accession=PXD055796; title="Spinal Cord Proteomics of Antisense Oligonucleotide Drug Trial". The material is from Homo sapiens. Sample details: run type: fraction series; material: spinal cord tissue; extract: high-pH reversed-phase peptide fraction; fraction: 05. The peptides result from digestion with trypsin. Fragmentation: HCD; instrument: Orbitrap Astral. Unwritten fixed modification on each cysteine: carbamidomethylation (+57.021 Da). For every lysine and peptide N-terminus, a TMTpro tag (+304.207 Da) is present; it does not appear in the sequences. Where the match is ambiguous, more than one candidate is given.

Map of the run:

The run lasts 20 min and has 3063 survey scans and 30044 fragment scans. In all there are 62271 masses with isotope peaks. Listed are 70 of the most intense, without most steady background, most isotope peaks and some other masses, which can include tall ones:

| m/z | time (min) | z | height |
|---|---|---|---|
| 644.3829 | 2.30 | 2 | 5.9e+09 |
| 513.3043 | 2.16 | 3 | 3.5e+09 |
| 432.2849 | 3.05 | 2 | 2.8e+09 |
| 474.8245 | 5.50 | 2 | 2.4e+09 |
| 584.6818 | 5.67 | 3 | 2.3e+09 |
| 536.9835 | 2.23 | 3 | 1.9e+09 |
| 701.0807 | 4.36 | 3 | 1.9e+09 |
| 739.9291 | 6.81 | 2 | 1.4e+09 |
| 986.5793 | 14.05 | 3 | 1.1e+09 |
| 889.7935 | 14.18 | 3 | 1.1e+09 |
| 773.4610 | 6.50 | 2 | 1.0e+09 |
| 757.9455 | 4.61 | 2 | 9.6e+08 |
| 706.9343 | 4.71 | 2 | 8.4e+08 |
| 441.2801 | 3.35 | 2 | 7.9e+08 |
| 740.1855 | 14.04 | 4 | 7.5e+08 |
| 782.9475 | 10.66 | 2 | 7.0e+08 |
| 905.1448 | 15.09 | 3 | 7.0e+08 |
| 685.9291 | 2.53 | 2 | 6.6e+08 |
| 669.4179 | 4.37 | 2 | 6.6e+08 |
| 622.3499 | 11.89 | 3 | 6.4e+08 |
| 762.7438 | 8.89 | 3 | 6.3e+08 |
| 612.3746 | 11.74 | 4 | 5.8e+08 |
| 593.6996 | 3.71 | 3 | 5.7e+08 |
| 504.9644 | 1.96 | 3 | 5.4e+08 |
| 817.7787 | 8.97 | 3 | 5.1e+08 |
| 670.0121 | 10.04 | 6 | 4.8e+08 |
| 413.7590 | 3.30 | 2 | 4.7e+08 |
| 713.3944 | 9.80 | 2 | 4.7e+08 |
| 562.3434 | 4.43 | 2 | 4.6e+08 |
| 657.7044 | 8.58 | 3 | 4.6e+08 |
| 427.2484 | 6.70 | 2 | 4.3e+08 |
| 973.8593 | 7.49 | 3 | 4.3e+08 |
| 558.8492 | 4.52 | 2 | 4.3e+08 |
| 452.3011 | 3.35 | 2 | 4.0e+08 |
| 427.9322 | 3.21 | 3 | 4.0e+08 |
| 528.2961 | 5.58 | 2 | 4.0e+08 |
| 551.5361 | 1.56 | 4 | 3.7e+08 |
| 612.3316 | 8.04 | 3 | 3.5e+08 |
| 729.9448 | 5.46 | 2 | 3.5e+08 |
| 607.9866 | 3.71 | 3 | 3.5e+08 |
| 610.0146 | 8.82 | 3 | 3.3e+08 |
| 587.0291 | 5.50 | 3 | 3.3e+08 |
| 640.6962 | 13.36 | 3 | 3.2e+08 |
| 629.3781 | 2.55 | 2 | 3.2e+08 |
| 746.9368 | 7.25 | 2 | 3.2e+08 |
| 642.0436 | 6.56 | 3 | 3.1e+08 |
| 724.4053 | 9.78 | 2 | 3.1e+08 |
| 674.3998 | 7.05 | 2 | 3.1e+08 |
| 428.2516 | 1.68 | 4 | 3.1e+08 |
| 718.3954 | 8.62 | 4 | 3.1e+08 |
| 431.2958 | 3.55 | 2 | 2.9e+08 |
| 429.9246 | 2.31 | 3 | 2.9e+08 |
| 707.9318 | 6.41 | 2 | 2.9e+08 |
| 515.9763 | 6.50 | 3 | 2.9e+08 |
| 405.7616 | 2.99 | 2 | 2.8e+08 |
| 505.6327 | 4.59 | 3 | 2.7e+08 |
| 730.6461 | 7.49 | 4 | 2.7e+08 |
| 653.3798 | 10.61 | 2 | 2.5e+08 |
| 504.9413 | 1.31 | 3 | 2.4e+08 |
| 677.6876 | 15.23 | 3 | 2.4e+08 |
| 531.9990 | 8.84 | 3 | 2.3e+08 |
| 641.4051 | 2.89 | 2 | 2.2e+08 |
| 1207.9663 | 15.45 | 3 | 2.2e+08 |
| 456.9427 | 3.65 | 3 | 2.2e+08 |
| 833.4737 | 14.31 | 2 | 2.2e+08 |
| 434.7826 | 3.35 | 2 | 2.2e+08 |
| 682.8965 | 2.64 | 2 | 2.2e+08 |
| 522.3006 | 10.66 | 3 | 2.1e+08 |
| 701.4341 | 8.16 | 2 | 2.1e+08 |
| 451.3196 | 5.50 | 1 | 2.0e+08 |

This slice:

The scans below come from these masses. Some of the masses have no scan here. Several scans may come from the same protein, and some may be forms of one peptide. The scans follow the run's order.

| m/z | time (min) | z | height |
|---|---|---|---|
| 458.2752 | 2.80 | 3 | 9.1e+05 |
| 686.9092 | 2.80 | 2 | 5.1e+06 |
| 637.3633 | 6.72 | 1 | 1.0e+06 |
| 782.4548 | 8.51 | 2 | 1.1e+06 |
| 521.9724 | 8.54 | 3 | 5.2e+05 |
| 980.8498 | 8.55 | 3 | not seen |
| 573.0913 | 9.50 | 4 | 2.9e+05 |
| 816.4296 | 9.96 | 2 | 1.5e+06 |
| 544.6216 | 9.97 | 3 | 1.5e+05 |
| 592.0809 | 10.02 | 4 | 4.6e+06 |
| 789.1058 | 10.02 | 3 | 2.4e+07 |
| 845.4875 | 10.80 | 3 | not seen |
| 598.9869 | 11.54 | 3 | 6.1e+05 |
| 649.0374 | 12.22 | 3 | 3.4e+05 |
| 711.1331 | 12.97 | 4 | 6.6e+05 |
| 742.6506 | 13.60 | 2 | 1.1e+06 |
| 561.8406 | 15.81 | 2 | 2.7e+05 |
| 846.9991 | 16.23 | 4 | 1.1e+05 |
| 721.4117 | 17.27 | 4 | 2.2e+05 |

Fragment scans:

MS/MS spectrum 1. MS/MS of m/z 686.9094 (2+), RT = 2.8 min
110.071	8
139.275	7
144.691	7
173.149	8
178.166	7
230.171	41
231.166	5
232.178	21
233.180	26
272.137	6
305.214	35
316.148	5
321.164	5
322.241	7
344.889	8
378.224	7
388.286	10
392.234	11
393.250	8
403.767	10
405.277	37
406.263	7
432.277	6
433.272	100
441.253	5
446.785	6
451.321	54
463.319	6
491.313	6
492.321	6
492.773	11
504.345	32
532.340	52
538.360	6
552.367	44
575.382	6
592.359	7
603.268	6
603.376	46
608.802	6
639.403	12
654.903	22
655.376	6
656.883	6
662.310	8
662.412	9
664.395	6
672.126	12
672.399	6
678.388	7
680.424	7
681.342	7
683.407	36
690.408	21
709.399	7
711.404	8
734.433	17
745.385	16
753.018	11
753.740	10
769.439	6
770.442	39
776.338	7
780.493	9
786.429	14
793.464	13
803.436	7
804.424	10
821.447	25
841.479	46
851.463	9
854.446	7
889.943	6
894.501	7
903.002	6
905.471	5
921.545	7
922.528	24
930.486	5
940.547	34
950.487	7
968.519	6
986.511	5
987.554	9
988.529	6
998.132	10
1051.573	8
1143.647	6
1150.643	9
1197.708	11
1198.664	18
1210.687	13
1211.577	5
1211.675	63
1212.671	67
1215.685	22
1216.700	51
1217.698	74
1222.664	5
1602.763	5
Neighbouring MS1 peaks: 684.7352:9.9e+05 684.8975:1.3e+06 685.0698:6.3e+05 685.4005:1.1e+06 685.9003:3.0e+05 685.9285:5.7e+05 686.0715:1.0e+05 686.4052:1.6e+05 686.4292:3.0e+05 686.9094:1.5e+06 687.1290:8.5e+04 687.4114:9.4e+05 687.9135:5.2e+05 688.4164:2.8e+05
Fragment matches:
| m/z | ion |
|---|---|
| 451.32 | y(1) |
| 552.37 | y(2) |
| 683.41 | y(3) |
| 770.44 | y(4) |
| 841.48 | y(5) |
| 940.55 | y(6) |
| 433.27 | b(1) |
| 532.34 | b(2) |
| 603.38 | b(3) |
| 690.41 | b(4) |
| 821.45 | b(5) |
| 922.53 | y(6)-H2O |
| 672.40 | b(4)-H2O |
| 803.44 | b(5)-H2O |
| 804.42 | b(5)-NH3 |
| 905.47 | b(6)-NH3 |
| 405.28 | a(1) |
| 504.35 | a(2) |
| 575.38 | a(3) |
| 662.41 | a(4) |
| 678.39 | p-NH3(2+) |
| 305.21 | tag ion |
Assignment: QVASMTK, high
Protein: Fatty acid-binding protein, heart (FABP3, P05413)

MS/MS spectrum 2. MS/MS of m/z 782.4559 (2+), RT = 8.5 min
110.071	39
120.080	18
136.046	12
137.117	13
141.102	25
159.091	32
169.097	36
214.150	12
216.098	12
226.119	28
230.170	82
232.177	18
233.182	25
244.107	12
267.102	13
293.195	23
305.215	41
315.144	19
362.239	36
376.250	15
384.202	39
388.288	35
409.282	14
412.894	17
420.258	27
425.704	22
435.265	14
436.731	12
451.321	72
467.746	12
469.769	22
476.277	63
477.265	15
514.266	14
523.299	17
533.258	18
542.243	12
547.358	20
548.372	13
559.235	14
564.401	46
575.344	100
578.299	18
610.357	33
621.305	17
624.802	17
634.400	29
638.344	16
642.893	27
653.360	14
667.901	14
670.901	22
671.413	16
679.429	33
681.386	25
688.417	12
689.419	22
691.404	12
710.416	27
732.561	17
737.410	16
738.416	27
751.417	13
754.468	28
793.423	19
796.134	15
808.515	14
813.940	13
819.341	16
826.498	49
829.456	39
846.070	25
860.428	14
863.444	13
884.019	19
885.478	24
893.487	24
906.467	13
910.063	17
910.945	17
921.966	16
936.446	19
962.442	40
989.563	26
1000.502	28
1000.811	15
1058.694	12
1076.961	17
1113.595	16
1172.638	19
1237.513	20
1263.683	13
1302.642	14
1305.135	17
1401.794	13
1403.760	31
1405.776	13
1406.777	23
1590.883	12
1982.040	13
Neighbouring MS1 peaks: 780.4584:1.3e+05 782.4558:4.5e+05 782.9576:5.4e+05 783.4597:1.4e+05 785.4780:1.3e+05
Fragment matches:
| m/z | ion |
|---|---|
| 451.32 | y(1) |
| 564.40 | y(2) |
| 679.43 | y(3) |
| 826.50 | y(4) |
| 989.56 | y(5) |
| 362.24 | b(1) |
| 476.28 | b(2) |
| 575.34 | b(3) |
| 738.42 | b(4) |
| 885.48 | b(5) |
| 1000.50 | b(6) |
| 1113.60 | b(7) |
| 547.36 | a(3) |
| 710.42 | a(4) |
| 120.08 | imm F |
| 305.22 | tag ion |
Assignment: GNVYFDLK, very high
Protein: Probable cysteine--tRNA ligase, mitochondrial (CARS2, Q9HA77)

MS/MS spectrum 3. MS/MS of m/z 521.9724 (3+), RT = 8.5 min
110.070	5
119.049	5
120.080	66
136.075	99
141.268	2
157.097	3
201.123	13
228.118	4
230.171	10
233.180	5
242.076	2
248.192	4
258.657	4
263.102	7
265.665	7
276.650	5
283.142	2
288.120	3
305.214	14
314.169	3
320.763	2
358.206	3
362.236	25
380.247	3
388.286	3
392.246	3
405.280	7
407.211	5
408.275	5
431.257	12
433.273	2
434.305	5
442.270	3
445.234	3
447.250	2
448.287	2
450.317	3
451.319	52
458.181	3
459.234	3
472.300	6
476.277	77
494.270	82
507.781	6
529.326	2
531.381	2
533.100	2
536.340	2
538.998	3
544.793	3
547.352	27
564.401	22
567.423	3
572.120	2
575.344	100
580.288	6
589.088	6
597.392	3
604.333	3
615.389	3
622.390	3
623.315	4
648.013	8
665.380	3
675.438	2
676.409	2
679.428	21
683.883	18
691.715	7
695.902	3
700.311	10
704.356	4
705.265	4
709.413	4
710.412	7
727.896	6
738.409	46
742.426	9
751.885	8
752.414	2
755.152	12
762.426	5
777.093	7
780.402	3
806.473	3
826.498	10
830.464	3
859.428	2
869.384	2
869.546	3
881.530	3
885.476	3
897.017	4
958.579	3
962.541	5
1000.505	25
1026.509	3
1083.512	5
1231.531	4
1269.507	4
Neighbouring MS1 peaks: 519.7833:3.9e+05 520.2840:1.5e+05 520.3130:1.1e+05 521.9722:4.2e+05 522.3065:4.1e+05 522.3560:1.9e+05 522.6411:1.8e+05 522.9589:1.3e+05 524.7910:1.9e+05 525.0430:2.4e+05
Same neutral mass as scan 2, in a different charge state and at about the same time. Recurring here: scan 2's b(3), b(4), b(5), b(6), y(1), y(2), y(3) and y(4).
Fragment matches:
| m/z | ion |
|---|---|
| 451.32 | y(1) |
| 564.40 | y(2) |
| 679.43 | y(3) |
| 826.50 | y(4) |
| 362.24 | b(1) |
| 476.28 | b(2) |
| 575.34 | b(3) |
| 738.41 | b(4) |
| 885.48 | b(5) |
| 1000.51 | b(6) |
| 448.29 | a(2) |
| 547.35 | a(3) |
| 710.41 | a(4) |
| 263.10 | int. FD |
| 120.08 | imm F |
| 136.08 | imm Y |
| 305.21 | tag ion |
Assignment: GNVYFDLK, very high
Protein: Probable cysteine--tRNA ligase, mitochondrial (CARS2, Q9HA77)

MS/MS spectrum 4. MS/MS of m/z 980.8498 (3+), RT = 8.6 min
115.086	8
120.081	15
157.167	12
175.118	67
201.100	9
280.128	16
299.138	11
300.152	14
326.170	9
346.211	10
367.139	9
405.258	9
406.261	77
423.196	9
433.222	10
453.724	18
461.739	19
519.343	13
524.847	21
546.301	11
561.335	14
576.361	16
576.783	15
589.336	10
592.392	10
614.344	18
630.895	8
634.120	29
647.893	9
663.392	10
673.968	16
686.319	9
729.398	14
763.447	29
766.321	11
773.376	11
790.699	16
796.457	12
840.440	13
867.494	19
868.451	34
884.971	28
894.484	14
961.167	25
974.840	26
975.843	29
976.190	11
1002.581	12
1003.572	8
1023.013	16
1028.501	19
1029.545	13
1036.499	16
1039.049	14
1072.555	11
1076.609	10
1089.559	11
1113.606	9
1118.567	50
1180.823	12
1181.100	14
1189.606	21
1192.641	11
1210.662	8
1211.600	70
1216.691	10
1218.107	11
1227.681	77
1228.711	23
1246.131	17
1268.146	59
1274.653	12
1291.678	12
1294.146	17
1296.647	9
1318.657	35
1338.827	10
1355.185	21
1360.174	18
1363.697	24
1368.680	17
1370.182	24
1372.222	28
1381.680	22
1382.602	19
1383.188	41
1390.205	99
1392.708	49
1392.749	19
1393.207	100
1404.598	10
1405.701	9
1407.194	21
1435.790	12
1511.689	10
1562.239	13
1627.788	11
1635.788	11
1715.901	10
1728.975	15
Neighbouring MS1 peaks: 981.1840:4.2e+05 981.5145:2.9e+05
Fragment matches:
| m/z | ion |
|---|---|
| 175.12 | y(1) |
| 763.45 | y(7) |
| 1002.58 | y(10) |
| 1227.68 | y(12) |
| 614.34 | y(12)(2+) |
| 1118.57 | y(21)(2+) |
| 1211.60 | y(23)(2+) |
| 1268.15 | y(24)(2+) |
| 406.26 | b(1) |
| 519.34 | b(2) |
| 576.36 | b(3) |
| 1089.56 | b(18)(2+) |
| 1189.61 | b(20)(2+) |
| 1218.11 | b(21)(2+) |
| 1274.65 | b(22)(2+) |
| 546.30 | y(5)-NH3 |
| 1113.61 | y(11)-NH3 |
| 1210.66 | y(12)-NH3 |
| 1029.55 | y(20)-H2O(2+) |
| 1181.10 | b(20)-NH3(2+) |
| 974.84 | p-H2O(3+) |
| 300.15 | int. LGE |
| 120.08 | imm F |
Assignment: TLGECGFTSQTARPQAPATVGLAFR, high
Protein: Elongin-B (ELOB, Q15370)

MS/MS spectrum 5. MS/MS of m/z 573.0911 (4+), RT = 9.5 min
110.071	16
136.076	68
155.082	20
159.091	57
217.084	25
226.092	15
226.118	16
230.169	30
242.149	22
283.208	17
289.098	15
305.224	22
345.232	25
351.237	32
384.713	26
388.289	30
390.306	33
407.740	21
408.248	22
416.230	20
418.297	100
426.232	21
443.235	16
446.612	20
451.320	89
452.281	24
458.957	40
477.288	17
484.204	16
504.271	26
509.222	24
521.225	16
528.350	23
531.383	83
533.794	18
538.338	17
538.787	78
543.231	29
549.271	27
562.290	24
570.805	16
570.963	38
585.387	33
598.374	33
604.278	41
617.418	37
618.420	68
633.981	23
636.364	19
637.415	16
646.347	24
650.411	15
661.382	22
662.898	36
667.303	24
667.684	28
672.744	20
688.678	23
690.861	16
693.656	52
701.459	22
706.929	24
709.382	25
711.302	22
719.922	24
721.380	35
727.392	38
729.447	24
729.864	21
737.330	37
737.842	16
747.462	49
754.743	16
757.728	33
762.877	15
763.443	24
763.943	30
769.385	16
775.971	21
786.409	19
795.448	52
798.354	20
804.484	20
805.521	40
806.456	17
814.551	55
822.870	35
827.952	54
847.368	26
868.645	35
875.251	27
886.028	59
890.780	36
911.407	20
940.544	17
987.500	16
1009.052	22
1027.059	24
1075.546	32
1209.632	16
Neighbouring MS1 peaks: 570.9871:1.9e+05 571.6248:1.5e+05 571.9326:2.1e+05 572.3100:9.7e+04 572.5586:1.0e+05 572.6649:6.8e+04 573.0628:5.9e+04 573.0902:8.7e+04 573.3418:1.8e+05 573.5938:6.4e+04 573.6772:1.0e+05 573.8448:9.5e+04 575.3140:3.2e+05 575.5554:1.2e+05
Fragment matches:
| m/z | ion |
|---|---|
| 451.32 | y(1) |
| 701.46 | y(3) |
| 351.24 | y(3)(2+) |
| 814.55 | y(4) |
| 528.35 | y(6)(2+) |
| 418.30 | b(1) |
| 531.38 | b(2) |
| 618.42 | b(3) |
| 747.46 | b(4) |
| 719.92 | y(9)-NH3(2+) |
| 763.44 | y(10)-NH3(2+) |
| 827.95 | y(11)-NH3(2+) |
| 729.45 | b(4)-H2O |
| 390.31 | a(1) |
| 110.07 | imm H |
| 763.94 | y(10)-NH3(2+) isotope |
Assignment: LLSESN[Deamidated]ERLQLHLK, moderate; alternatively LLSESNERLQ[Deamidated]LHLK, very low
Protein: Liprin-alpha-3 (PPFIA3, O75145) (or a close relative)

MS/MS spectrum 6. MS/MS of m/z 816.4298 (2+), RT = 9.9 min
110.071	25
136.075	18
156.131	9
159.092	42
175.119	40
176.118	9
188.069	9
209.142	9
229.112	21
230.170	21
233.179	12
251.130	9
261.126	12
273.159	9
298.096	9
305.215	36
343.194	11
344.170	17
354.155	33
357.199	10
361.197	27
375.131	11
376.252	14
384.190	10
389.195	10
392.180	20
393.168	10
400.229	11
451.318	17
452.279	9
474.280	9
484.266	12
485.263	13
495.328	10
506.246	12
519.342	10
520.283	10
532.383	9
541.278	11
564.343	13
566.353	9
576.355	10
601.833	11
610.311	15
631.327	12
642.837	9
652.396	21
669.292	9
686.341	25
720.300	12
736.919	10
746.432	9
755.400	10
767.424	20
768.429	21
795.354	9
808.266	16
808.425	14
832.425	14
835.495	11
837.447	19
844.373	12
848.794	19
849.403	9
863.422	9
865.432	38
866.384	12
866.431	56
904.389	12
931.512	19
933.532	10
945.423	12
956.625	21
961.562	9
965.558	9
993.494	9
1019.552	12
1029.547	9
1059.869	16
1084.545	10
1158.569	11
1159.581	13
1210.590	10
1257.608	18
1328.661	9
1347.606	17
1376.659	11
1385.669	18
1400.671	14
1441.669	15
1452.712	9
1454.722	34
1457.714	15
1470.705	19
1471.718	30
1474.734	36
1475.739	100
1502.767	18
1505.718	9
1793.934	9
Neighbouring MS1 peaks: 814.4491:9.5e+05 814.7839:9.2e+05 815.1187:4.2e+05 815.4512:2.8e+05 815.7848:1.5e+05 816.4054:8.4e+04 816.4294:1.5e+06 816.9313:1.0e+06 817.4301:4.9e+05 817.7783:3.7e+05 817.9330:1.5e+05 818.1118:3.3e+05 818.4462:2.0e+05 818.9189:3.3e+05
Fragment matches:
| m/z | ion |
|---|---|
| 175.12 | y(1) |
| 361.20 | y(2) |
| 474.28 | y(3) |
| 865.43 | y(6) |
| 376.25 | b(1) |
| 652.40 | b(3) |
| 767.42 | b(4) |
| 1158.57 | b(7) |
| 344.17 | y(2)-NH3 |
| 136.08 | imm Y |
| 159.09 | imm W |
| 305.22 | tag ion |
| 1159.58 | b(7) isotope |
Assignment: AYLDYNNLWR, very high
Protein: Amine oxidase [flavin-containing] A (MAOA, P21397)

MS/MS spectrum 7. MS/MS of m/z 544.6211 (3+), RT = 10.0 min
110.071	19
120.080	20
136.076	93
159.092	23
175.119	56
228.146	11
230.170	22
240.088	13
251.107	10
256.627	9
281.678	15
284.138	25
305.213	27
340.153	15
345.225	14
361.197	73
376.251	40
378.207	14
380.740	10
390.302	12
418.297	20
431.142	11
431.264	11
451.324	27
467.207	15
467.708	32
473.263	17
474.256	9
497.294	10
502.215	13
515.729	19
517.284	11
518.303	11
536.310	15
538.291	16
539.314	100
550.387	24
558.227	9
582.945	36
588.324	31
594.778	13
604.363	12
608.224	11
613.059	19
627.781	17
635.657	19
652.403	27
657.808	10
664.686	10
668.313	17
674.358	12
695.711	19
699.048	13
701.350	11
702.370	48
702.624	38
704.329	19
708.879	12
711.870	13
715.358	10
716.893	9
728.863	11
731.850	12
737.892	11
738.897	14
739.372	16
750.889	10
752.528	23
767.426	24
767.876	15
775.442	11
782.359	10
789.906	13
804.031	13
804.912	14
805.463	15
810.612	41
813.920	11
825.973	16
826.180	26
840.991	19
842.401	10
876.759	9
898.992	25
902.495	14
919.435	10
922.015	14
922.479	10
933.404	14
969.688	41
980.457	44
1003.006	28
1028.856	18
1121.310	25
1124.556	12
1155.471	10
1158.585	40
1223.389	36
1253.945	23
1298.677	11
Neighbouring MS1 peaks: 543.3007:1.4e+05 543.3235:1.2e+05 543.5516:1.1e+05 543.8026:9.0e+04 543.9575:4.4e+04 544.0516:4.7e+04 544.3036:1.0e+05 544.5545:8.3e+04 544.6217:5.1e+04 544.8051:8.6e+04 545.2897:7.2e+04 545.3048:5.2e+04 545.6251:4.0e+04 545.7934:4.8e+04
The same neutral mass as scan 6, at another charge and at about the same time. The peaks in common include scan 6's b(1), b(3), b(4), b(7), y(1) and y(2).
Fragment matches:
| m/z | ion |
|---|---|
| 175.12 | y(1) |
| 361.20 | y(2) |
| 588.32 | y(4) |
| 702.37 | y(5) |
| 980.46 | y(7) |
| 376.25 | b(1) |
| 539.31 | b(2) |
| 652.40 | b(3) |
| 767.43 | b(4) |
| 1158.59 | b(7) |
| 136.08 | imm Y |
| 159.09 | imm W |
| 305.21 | tag ion |
Assignment: AYLDYNNLWR, very high
Protein: Amine oxidase [flavin-containing] A (MAOA, P21397)

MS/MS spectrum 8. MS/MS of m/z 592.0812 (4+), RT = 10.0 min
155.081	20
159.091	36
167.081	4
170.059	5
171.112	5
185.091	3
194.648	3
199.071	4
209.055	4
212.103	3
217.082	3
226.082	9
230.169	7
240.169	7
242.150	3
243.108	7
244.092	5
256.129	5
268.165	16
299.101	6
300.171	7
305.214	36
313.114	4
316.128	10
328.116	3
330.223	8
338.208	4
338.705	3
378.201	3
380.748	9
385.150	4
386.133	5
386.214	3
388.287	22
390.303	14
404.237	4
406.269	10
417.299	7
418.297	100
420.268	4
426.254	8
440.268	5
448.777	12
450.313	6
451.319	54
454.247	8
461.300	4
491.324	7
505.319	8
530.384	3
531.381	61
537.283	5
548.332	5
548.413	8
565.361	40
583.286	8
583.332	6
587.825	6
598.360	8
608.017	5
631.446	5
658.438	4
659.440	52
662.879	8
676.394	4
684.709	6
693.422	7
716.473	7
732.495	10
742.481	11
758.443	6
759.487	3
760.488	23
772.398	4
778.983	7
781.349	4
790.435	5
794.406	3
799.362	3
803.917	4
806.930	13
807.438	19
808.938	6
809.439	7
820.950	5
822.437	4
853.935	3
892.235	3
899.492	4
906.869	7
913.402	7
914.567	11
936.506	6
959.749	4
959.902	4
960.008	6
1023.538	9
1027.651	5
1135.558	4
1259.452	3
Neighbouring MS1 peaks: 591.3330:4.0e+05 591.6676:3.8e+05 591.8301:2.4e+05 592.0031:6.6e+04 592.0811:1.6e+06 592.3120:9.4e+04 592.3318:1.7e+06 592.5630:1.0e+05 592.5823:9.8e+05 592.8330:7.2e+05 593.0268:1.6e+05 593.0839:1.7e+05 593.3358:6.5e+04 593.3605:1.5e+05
Fragment matches:
| m/z | ion |
|---|---|
| 451.32 | y(1) |
| 565.36 | y(2) |
| 693.42 | y(3) |
| 404.24 | y(4)(2+) |
| 936.51 | y(5) |
| 1023.54 | y(6) |
| 853.94 | y(12)(2+) |
| 418.30 | b(1) |
| 531.38 | b(2) |
| 659.44 | b(3) |
| 760.49 | b(4) |
| 914.57 | b(6) |
| 1027.65 | b(7) |
| 548.33 | y(2)-NH3 |
| 676.39 | y(3)-NH3 |
| 338.71 | y(3)-NH3(2+) |
| 790.44 | y(4)-NH3 |
| 1135.56 | y(7)-NH3 |
| 794.41 | y(11)-H2O(2+) |
| 742.48 | b(4)-H2O |
| 390.30 | a(1) |
| 631.45 | a(3) |
| 732.50 | a(4) |
| 587.83 | p-NH3(4+) |
| 155.08 | int. PG |
| 171.11 | int. GL |
| 199.07 | int. ES-H2O |
| 217.08 | int. ES |
| 226.08 | int. EN-H2O |
| 242.15 | int. IQ |
| 243.11 | int. NQ |
| 244.09 | int. EN |
| 256.13 | int. TPG |
| 268.17 | int. PGL |
| 300.17 | int. LW |
| 316.13 | int. WE |
| 454.25 | int. PGLW |
| 583.29 | int. PGLWE |
| 159.09 | imm W |
| 305.21 | tag ion |
Assignment: IIQTPGLWESENQNK, very high
Protein: Ras-related protein Rab-18 (RAB18, Q9NP72)

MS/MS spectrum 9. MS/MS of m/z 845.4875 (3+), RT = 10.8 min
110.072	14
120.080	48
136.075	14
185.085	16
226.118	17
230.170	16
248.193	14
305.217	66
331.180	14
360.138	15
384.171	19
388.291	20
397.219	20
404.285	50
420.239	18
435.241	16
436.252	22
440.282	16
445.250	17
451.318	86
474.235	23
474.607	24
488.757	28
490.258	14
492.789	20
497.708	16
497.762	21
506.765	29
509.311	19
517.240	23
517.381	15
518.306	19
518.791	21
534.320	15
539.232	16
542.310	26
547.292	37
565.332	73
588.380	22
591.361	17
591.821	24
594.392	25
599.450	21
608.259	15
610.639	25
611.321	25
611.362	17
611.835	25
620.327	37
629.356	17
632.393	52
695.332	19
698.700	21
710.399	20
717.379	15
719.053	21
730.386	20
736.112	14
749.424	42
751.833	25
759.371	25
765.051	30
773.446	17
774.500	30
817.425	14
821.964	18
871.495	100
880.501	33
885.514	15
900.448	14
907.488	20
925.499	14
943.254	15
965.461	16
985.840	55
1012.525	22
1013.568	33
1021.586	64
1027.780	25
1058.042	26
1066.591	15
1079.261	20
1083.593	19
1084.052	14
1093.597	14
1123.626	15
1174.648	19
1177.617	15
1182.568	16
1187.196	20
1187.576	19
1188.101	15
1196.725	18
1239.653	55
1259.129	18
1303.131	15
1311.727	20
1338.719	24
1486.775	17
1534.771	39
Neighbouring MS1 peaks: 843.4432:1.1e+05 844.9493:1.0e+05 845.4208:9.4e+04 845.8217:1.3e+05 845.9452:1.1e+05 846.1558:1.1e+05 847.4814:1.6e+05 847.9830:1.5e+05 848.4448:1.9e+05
Fragment matches:
| m/z | ion |
|---|---|
| 451.32 | y(1) |
| 588.38 | y(2) |
| 871.50 | y(5) |
| 436.25 | y(5)(2+) |
| 492.79 | y(6)(2+) |
| 1196.73 | y(8) |
| 710.40 | b(3) |
| 925.50 | b(6) |
| 1012.53 | b(7) |
| 1239.65 | b(10) |
| 1338.72 | b(11) |
| 749.42 | b(4)-H2O |
| 907.49 | b(6)-H2O |
| 1093.60 | b(8)-H2O |
| 440.28 | a(1) |
| 110.07 | imm H |
| 136.08 | imm Y |
Assignment: YLEGTGSVAGVVLLPEGHK, very high
Protein: Epiplakin (EPPK1, P58107)

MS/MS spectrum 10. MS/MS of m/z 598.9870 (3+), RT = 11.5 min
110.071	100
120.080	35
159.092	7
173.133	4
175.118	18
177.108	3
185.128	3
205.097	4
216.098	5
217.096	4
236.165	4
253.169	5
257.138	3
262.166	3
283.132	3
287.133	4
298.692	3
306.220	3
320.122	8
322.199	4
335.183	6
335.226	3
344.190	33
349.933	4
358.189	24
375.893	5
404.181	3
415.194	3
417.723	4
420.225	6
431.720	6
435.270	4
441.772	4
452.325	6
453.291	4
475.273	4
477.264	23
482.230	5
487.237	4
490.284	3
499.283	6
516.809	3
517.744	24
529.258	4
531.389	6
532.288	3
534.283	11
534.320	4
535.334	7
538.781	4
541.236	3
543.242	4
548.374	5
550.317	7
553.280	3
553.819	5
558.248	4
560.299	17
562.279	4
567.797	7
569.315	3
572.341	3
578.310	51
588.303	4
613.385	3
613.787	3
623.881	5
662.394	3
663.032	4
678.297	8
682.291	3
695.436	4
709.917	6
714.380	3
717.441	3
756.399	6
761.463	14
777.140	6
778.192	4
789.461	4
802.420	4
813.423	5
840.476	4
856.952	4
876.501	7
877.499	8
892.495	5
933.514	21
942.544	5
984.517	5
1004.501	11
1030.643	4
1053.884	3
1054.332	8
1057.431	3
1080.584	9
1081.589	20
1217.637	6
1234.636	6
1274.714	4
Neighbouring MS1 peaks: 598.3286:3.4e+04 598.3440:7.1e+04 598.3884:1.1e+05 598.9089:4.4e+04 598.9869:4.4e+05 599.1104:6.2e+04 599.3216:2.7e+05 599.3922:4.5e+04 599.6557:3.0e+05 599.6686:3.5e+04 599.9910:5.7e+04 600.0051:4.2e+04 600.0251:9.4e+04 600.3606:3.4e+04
Fragment matches:
| m/z | ion |
|---|---|
| 175.12 | y(1) |
| 435.27 | y(3) |
| 662.39 | y(5) |
| 761.46 | y(6) |
| 876.50 | y(7) |
| 933.51 | y(8) |
| 1080.58 | y(9) |
| 1217.64 | y(10) |
| 477.26 | b(2) |
| 578.31 | b(3) |
| 358.19 | b(4)(2+) |
| 431.72 | b(5)(2+) |
| 517.74 | b(7)(2+) |
| 532.29 | y(4)-NH3 |
| 560.30 | b(3)-H2O |
| 550.32 | a(3) |
| 205.10 | int. FG |
| 320.12 | int. FGD |
| 110.07 | imm H |
| 120.08 | imm F |
Assignment: DGTHFGDVLNFLR, very high
Protein: BTB/POZ domain-containing protein KCTD7 (KCTD7, Q96MP8)

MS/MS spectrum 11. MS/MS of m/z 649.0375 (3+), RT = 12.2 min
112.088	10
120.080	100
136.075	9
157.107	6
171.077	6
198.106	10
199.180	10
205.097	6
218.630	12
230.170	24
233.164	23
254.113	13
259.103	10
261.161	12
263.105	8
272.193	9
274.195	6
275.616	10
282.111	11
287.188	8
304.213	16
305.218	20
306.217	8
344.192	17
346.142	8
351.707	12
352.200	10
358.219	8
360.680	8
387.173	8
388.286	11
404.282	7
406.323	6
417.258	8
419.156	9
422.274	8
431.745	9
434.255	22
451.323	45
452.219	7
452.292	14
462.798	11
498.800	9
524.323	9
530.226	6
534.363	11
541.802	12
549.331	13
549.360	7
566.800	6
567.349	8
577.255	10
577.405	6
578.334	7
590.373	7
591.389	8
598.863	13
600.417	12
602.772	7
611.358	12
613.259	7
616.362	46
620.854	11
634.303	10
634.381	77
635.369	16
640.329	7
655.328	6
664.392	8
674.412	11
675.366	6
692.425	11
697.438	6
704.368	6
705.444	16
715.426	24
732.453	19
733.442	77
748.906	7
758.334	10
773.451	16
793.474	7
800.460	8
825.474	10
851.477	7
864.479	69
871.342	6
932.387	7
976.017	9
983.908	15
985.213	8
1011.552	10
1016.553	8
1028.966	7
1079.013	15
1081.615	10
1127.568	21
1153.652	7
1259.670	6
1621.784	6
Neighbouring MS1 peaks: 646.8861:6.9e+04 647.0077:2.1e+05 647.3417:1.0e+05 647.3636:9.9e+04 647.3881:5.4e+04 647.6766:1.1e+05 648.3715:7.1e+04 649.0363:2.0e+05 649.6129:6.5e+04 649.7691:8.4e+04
Fragment matches:
| m/z | ion |
|---|---|
| 451.32 | y(1) |
| 591.39 | y(3) |
| 692.43 | y(4) |
| 1081.62 | y(7) |
| 434.26 | b(1) |
| 634.38 | b(3) |
| 733.44 | b(4) |
| 864.48 | b(5) |
| 1011.55 | b(6) |
| 287.19 | y(3)-H2O(2+) |
| 674.41 | y(4)-H2O |
| 616.36 | b(3)-H2O |
| 715.43 | b(4)-H2O |
| 705.44 | a(4) |
| 120.08 | imm F |
Assignment: ELSVMFIETS[Dehydrated]AK, low; alternatively ELSVMFIET[Dehydrated]SAK, very low
Protein: Ras-related protein Rab-6B (RAB6B, Q9NRW1)

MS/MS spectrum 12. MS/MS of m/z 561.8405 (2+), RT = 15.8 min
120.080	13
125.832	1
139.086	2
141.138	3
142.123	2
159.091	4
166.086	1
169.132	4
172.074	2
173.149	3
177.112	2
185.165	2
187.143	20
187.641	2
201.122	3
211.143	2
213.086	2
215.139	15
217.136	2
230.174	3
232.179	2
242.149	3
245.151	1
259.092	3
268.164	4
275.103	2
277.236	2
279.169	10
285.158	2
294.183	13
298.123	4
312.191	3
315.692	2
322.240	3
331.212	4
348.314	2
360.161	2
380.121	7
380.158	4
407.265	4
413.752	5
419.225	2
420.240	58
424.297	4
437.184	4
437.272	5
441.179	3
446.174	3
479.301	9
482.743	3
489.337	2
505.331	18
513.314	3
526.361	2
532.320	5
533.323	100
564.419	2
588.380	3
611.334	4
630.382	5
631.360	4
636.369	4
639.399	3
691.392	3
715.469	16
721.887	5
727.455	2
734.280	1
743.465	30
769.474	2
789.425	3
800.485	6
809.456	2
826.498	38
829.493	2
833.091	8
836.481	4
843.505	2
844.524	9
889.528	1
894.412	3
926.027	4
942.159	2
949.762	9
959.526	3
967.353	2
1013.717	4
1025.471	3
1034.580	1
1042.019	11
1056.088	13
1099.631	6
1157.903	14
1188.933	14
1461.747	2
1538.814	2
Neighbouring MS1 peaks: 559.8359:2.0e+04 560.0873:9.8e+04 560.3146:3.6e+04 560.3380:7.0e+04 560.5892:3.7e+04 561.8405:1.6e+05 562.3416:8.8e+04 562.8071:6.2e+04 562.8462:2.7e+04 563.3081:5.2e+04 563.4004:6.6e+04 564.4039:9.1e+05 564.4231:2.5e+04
Fragment matches:
| m/z | ion |
|---|---|
| 166.09 | y(1) |
| 279.17 | y(2) |
| 420.24 | b(1) |
| 533.32 | b(2) |
| 630.38 | b(3) |
| 743.47 | b(4) |
| 844.52 | b(5) |
| 826.50 | b(5)-H2O |
| 505.33 | a(2) |
| 715.47 | a(4) |
| 187.14 | int. LT-CO |
| 211.14 | int. LP |
| 215.14 | int. LT |
| 294.18 | int. PLT-H2O |
| 312.19 | int. PLT |
| 120.08 | imm F |
Assignment: DLPLTLF, very high
Protein: Ribokinase (RBKS, Q9H477)

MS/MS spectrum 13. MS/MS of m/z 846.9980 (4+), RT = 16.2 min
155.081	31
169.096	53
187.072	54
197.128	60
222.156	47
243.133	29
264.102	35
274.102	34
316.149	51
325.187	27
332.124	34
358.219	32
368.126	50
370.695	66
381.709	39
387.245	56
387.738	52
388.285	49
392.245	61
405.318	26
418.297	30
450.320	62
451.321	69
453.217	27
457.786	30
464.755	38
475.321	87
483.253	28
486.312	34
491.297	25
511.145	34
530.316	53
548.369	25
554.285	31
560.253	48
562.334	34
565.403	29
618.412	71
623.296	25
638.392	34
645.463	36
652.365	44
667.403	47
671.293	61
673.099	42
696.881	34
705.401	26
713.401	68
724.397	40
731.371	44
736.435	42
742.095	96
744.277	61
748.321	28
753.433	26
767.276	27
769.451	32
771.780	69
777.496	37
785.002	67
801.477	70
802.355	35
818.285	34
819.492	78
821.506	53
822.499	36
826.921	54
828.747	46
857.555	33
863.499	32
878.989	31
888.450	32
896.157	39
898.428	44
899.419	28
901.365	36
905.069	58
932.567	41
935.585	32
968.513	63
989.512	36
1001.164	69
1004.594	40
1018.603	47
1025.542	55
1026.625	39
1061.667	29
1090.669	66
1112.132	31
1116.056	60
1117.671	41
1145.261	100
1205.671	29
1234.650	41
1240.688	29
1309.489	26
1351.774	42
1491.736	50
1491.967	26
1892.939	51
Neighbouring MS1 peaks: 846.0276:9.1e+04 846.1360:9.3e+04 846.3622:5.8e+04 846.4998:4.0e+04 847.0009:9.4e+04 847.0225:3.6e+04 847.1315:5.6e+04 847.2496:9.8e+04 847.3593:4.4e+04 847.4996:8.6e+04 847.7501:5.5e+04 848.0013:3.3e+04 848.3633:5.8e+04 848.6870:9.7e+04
Fragment matches:
| m/z | ion |
|---|---|
| 451.32 | y(1) |
| 821.51 | y(4) |
| 905.07 | y(10)(2+) |
| 1090.67 | y(13)(2+) |
| 392.25 | b(1) |
| 618.41 | b(3) |
| 819.49 | b(5) |
| 932.57 | b(6) |
| 1205.67 | b(9) |
| 1112.13 | b(15)(2+) |
| 801.48 | b(5)-H2O |
Assignment: SILNSLSGEELETLKVELEQLK, high
Protein: Protein FAM114A2 (FAM114A2, Q9NRY5)

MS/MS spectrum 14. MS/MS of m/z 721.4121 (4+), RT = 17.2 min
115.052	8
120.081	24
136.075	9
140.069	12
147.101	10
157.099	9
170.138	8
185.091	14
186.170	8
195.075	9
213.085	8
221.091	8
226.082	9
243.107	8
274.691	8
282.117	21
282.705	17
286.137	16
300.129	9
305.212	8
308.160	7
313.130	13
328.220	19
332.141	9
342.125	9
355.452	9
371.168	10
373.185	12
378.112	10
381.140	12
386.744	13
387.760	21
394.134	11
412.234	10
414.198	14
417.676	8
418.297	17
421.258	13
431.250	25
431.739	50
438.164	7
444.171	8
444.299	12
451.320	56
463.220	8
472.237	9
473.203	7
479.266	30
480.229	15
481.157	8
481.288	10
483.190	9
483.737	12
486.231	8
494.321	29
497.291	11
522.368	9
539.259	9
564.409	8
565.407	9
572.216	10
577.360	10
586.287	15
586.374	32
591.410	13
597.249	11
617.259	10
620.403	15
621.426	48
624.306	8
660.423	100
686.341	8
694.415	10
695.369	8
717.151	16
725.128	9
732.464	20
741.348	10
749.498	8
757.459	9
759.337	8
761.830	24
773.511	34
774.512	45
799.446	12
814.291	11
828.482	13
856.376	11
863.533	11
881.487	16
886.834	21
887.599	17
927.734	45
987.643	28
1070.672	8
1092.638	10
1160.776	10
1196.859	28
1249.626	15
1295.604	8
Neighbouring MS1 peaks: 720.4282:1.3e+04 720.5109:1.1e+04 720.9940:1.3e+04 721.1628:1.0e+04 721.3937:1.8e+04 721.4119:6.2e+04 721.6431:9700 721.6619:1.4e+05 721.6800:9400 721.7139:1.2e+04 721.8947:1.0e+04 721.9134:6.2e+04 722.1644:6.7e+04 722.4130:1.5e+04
Fragment matches:
| m/z | ion |
|---|---|
| 451.32 | y(1) |
| 564.41 | y(2) |
| 282.71 | y(2)(2+) |
| 621.43 | y(3) |
| 749.50 | y(4) |
| 863.53 | y(5) |
| 1092.64 | y(7) |
| 418.30 | b(1) |
| 660.42 | b(3) |
| 773.51 | b(4) |
| 987.64 | b(6) |
| 732.46 | y(4)-NH3 |
| 1070.67 | b(7)-H2O |
| 717.15 | p-NH3(4+) |
| 300.13 | int. NQG |
| 371.17 | int. QNQ |
| 473.20 | int. ETQN |
Assignment: LLEIITTTIEETETQNQGIK, very high
Protein: Epiplakin (EPPK1, P58107)

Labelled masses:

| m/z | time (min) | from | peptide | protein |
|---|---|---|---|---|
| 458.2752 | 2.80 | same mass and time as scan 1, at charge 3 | QVASMTK | FABP3 |
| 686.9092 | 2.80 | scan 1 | QVASMTK | FABP3 |
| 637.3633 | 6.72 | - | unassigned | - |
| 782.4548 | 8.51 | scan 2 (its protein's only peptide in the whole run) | GNVYFDLK | CARS2 (rests on one peptide) |
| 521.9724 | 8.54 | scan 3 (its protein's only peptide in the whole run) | GNVYFDLK | CARS2 (rests on one peptide) |
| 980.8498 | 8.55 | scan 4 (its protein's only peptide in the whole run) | TLGECGFTSQTARPQAPATVGLAFR | ELOB (rests on one peptide) |
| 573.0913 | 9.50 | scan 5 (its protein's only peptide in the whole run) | LLSESN[Deamidated]ERLQLHLK (uncertain) | PPFIA3 (or a close relative) (rests on one peptide) |
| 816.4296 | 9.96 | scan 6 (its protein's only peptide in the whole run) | AYLDYNNLWR | MAOA (rests on one peptide) |
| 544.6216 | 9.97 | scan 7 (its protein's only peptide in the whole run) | AYLDYNNLWR | MAOA (rests on one peptide) |
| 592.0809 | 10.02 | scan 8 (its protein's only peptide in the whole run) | IIQTPGLWESENQNK | RAB18 (rests on one peptide) |
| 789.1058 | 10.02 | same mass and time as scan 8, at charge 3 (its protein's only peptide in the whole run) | IIQTPGLWESENQNK | RAB18 (rests on one peptide) |
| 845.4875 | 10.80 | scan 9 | YLEGTGSVAGVVLLPEGHK | EPPK1 |
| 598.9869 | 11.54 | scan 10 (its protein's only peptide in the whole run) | DGTHFGDVLNFLR | KCTD7 (rests on one peptide) |
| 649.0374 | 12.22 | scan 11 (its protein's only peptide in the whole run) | ELSVMFIETS[Dehydrated]AK (site uncertain) | RAB6B (rests on one peptide) |
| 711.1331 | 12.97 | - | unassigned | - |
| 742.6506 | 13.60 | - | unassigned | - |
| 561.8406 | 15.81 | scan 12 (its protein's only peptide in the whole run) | DLPLTLF | RBKS (rests on one peptide) |
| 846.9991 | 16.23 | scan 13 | SILNSLSGEELETLKVELEQLK | FAM114A2 |
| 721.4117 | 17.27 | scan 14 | LLEIITTTIEETETQNQGIK | EPPK1 |

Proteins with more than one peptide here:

- Scans 9 and 14: 2 peptides of Epiplakin (EPPK1, P58107). These scans cover residues 280-298 and 1827-1846 of its 5088 residues.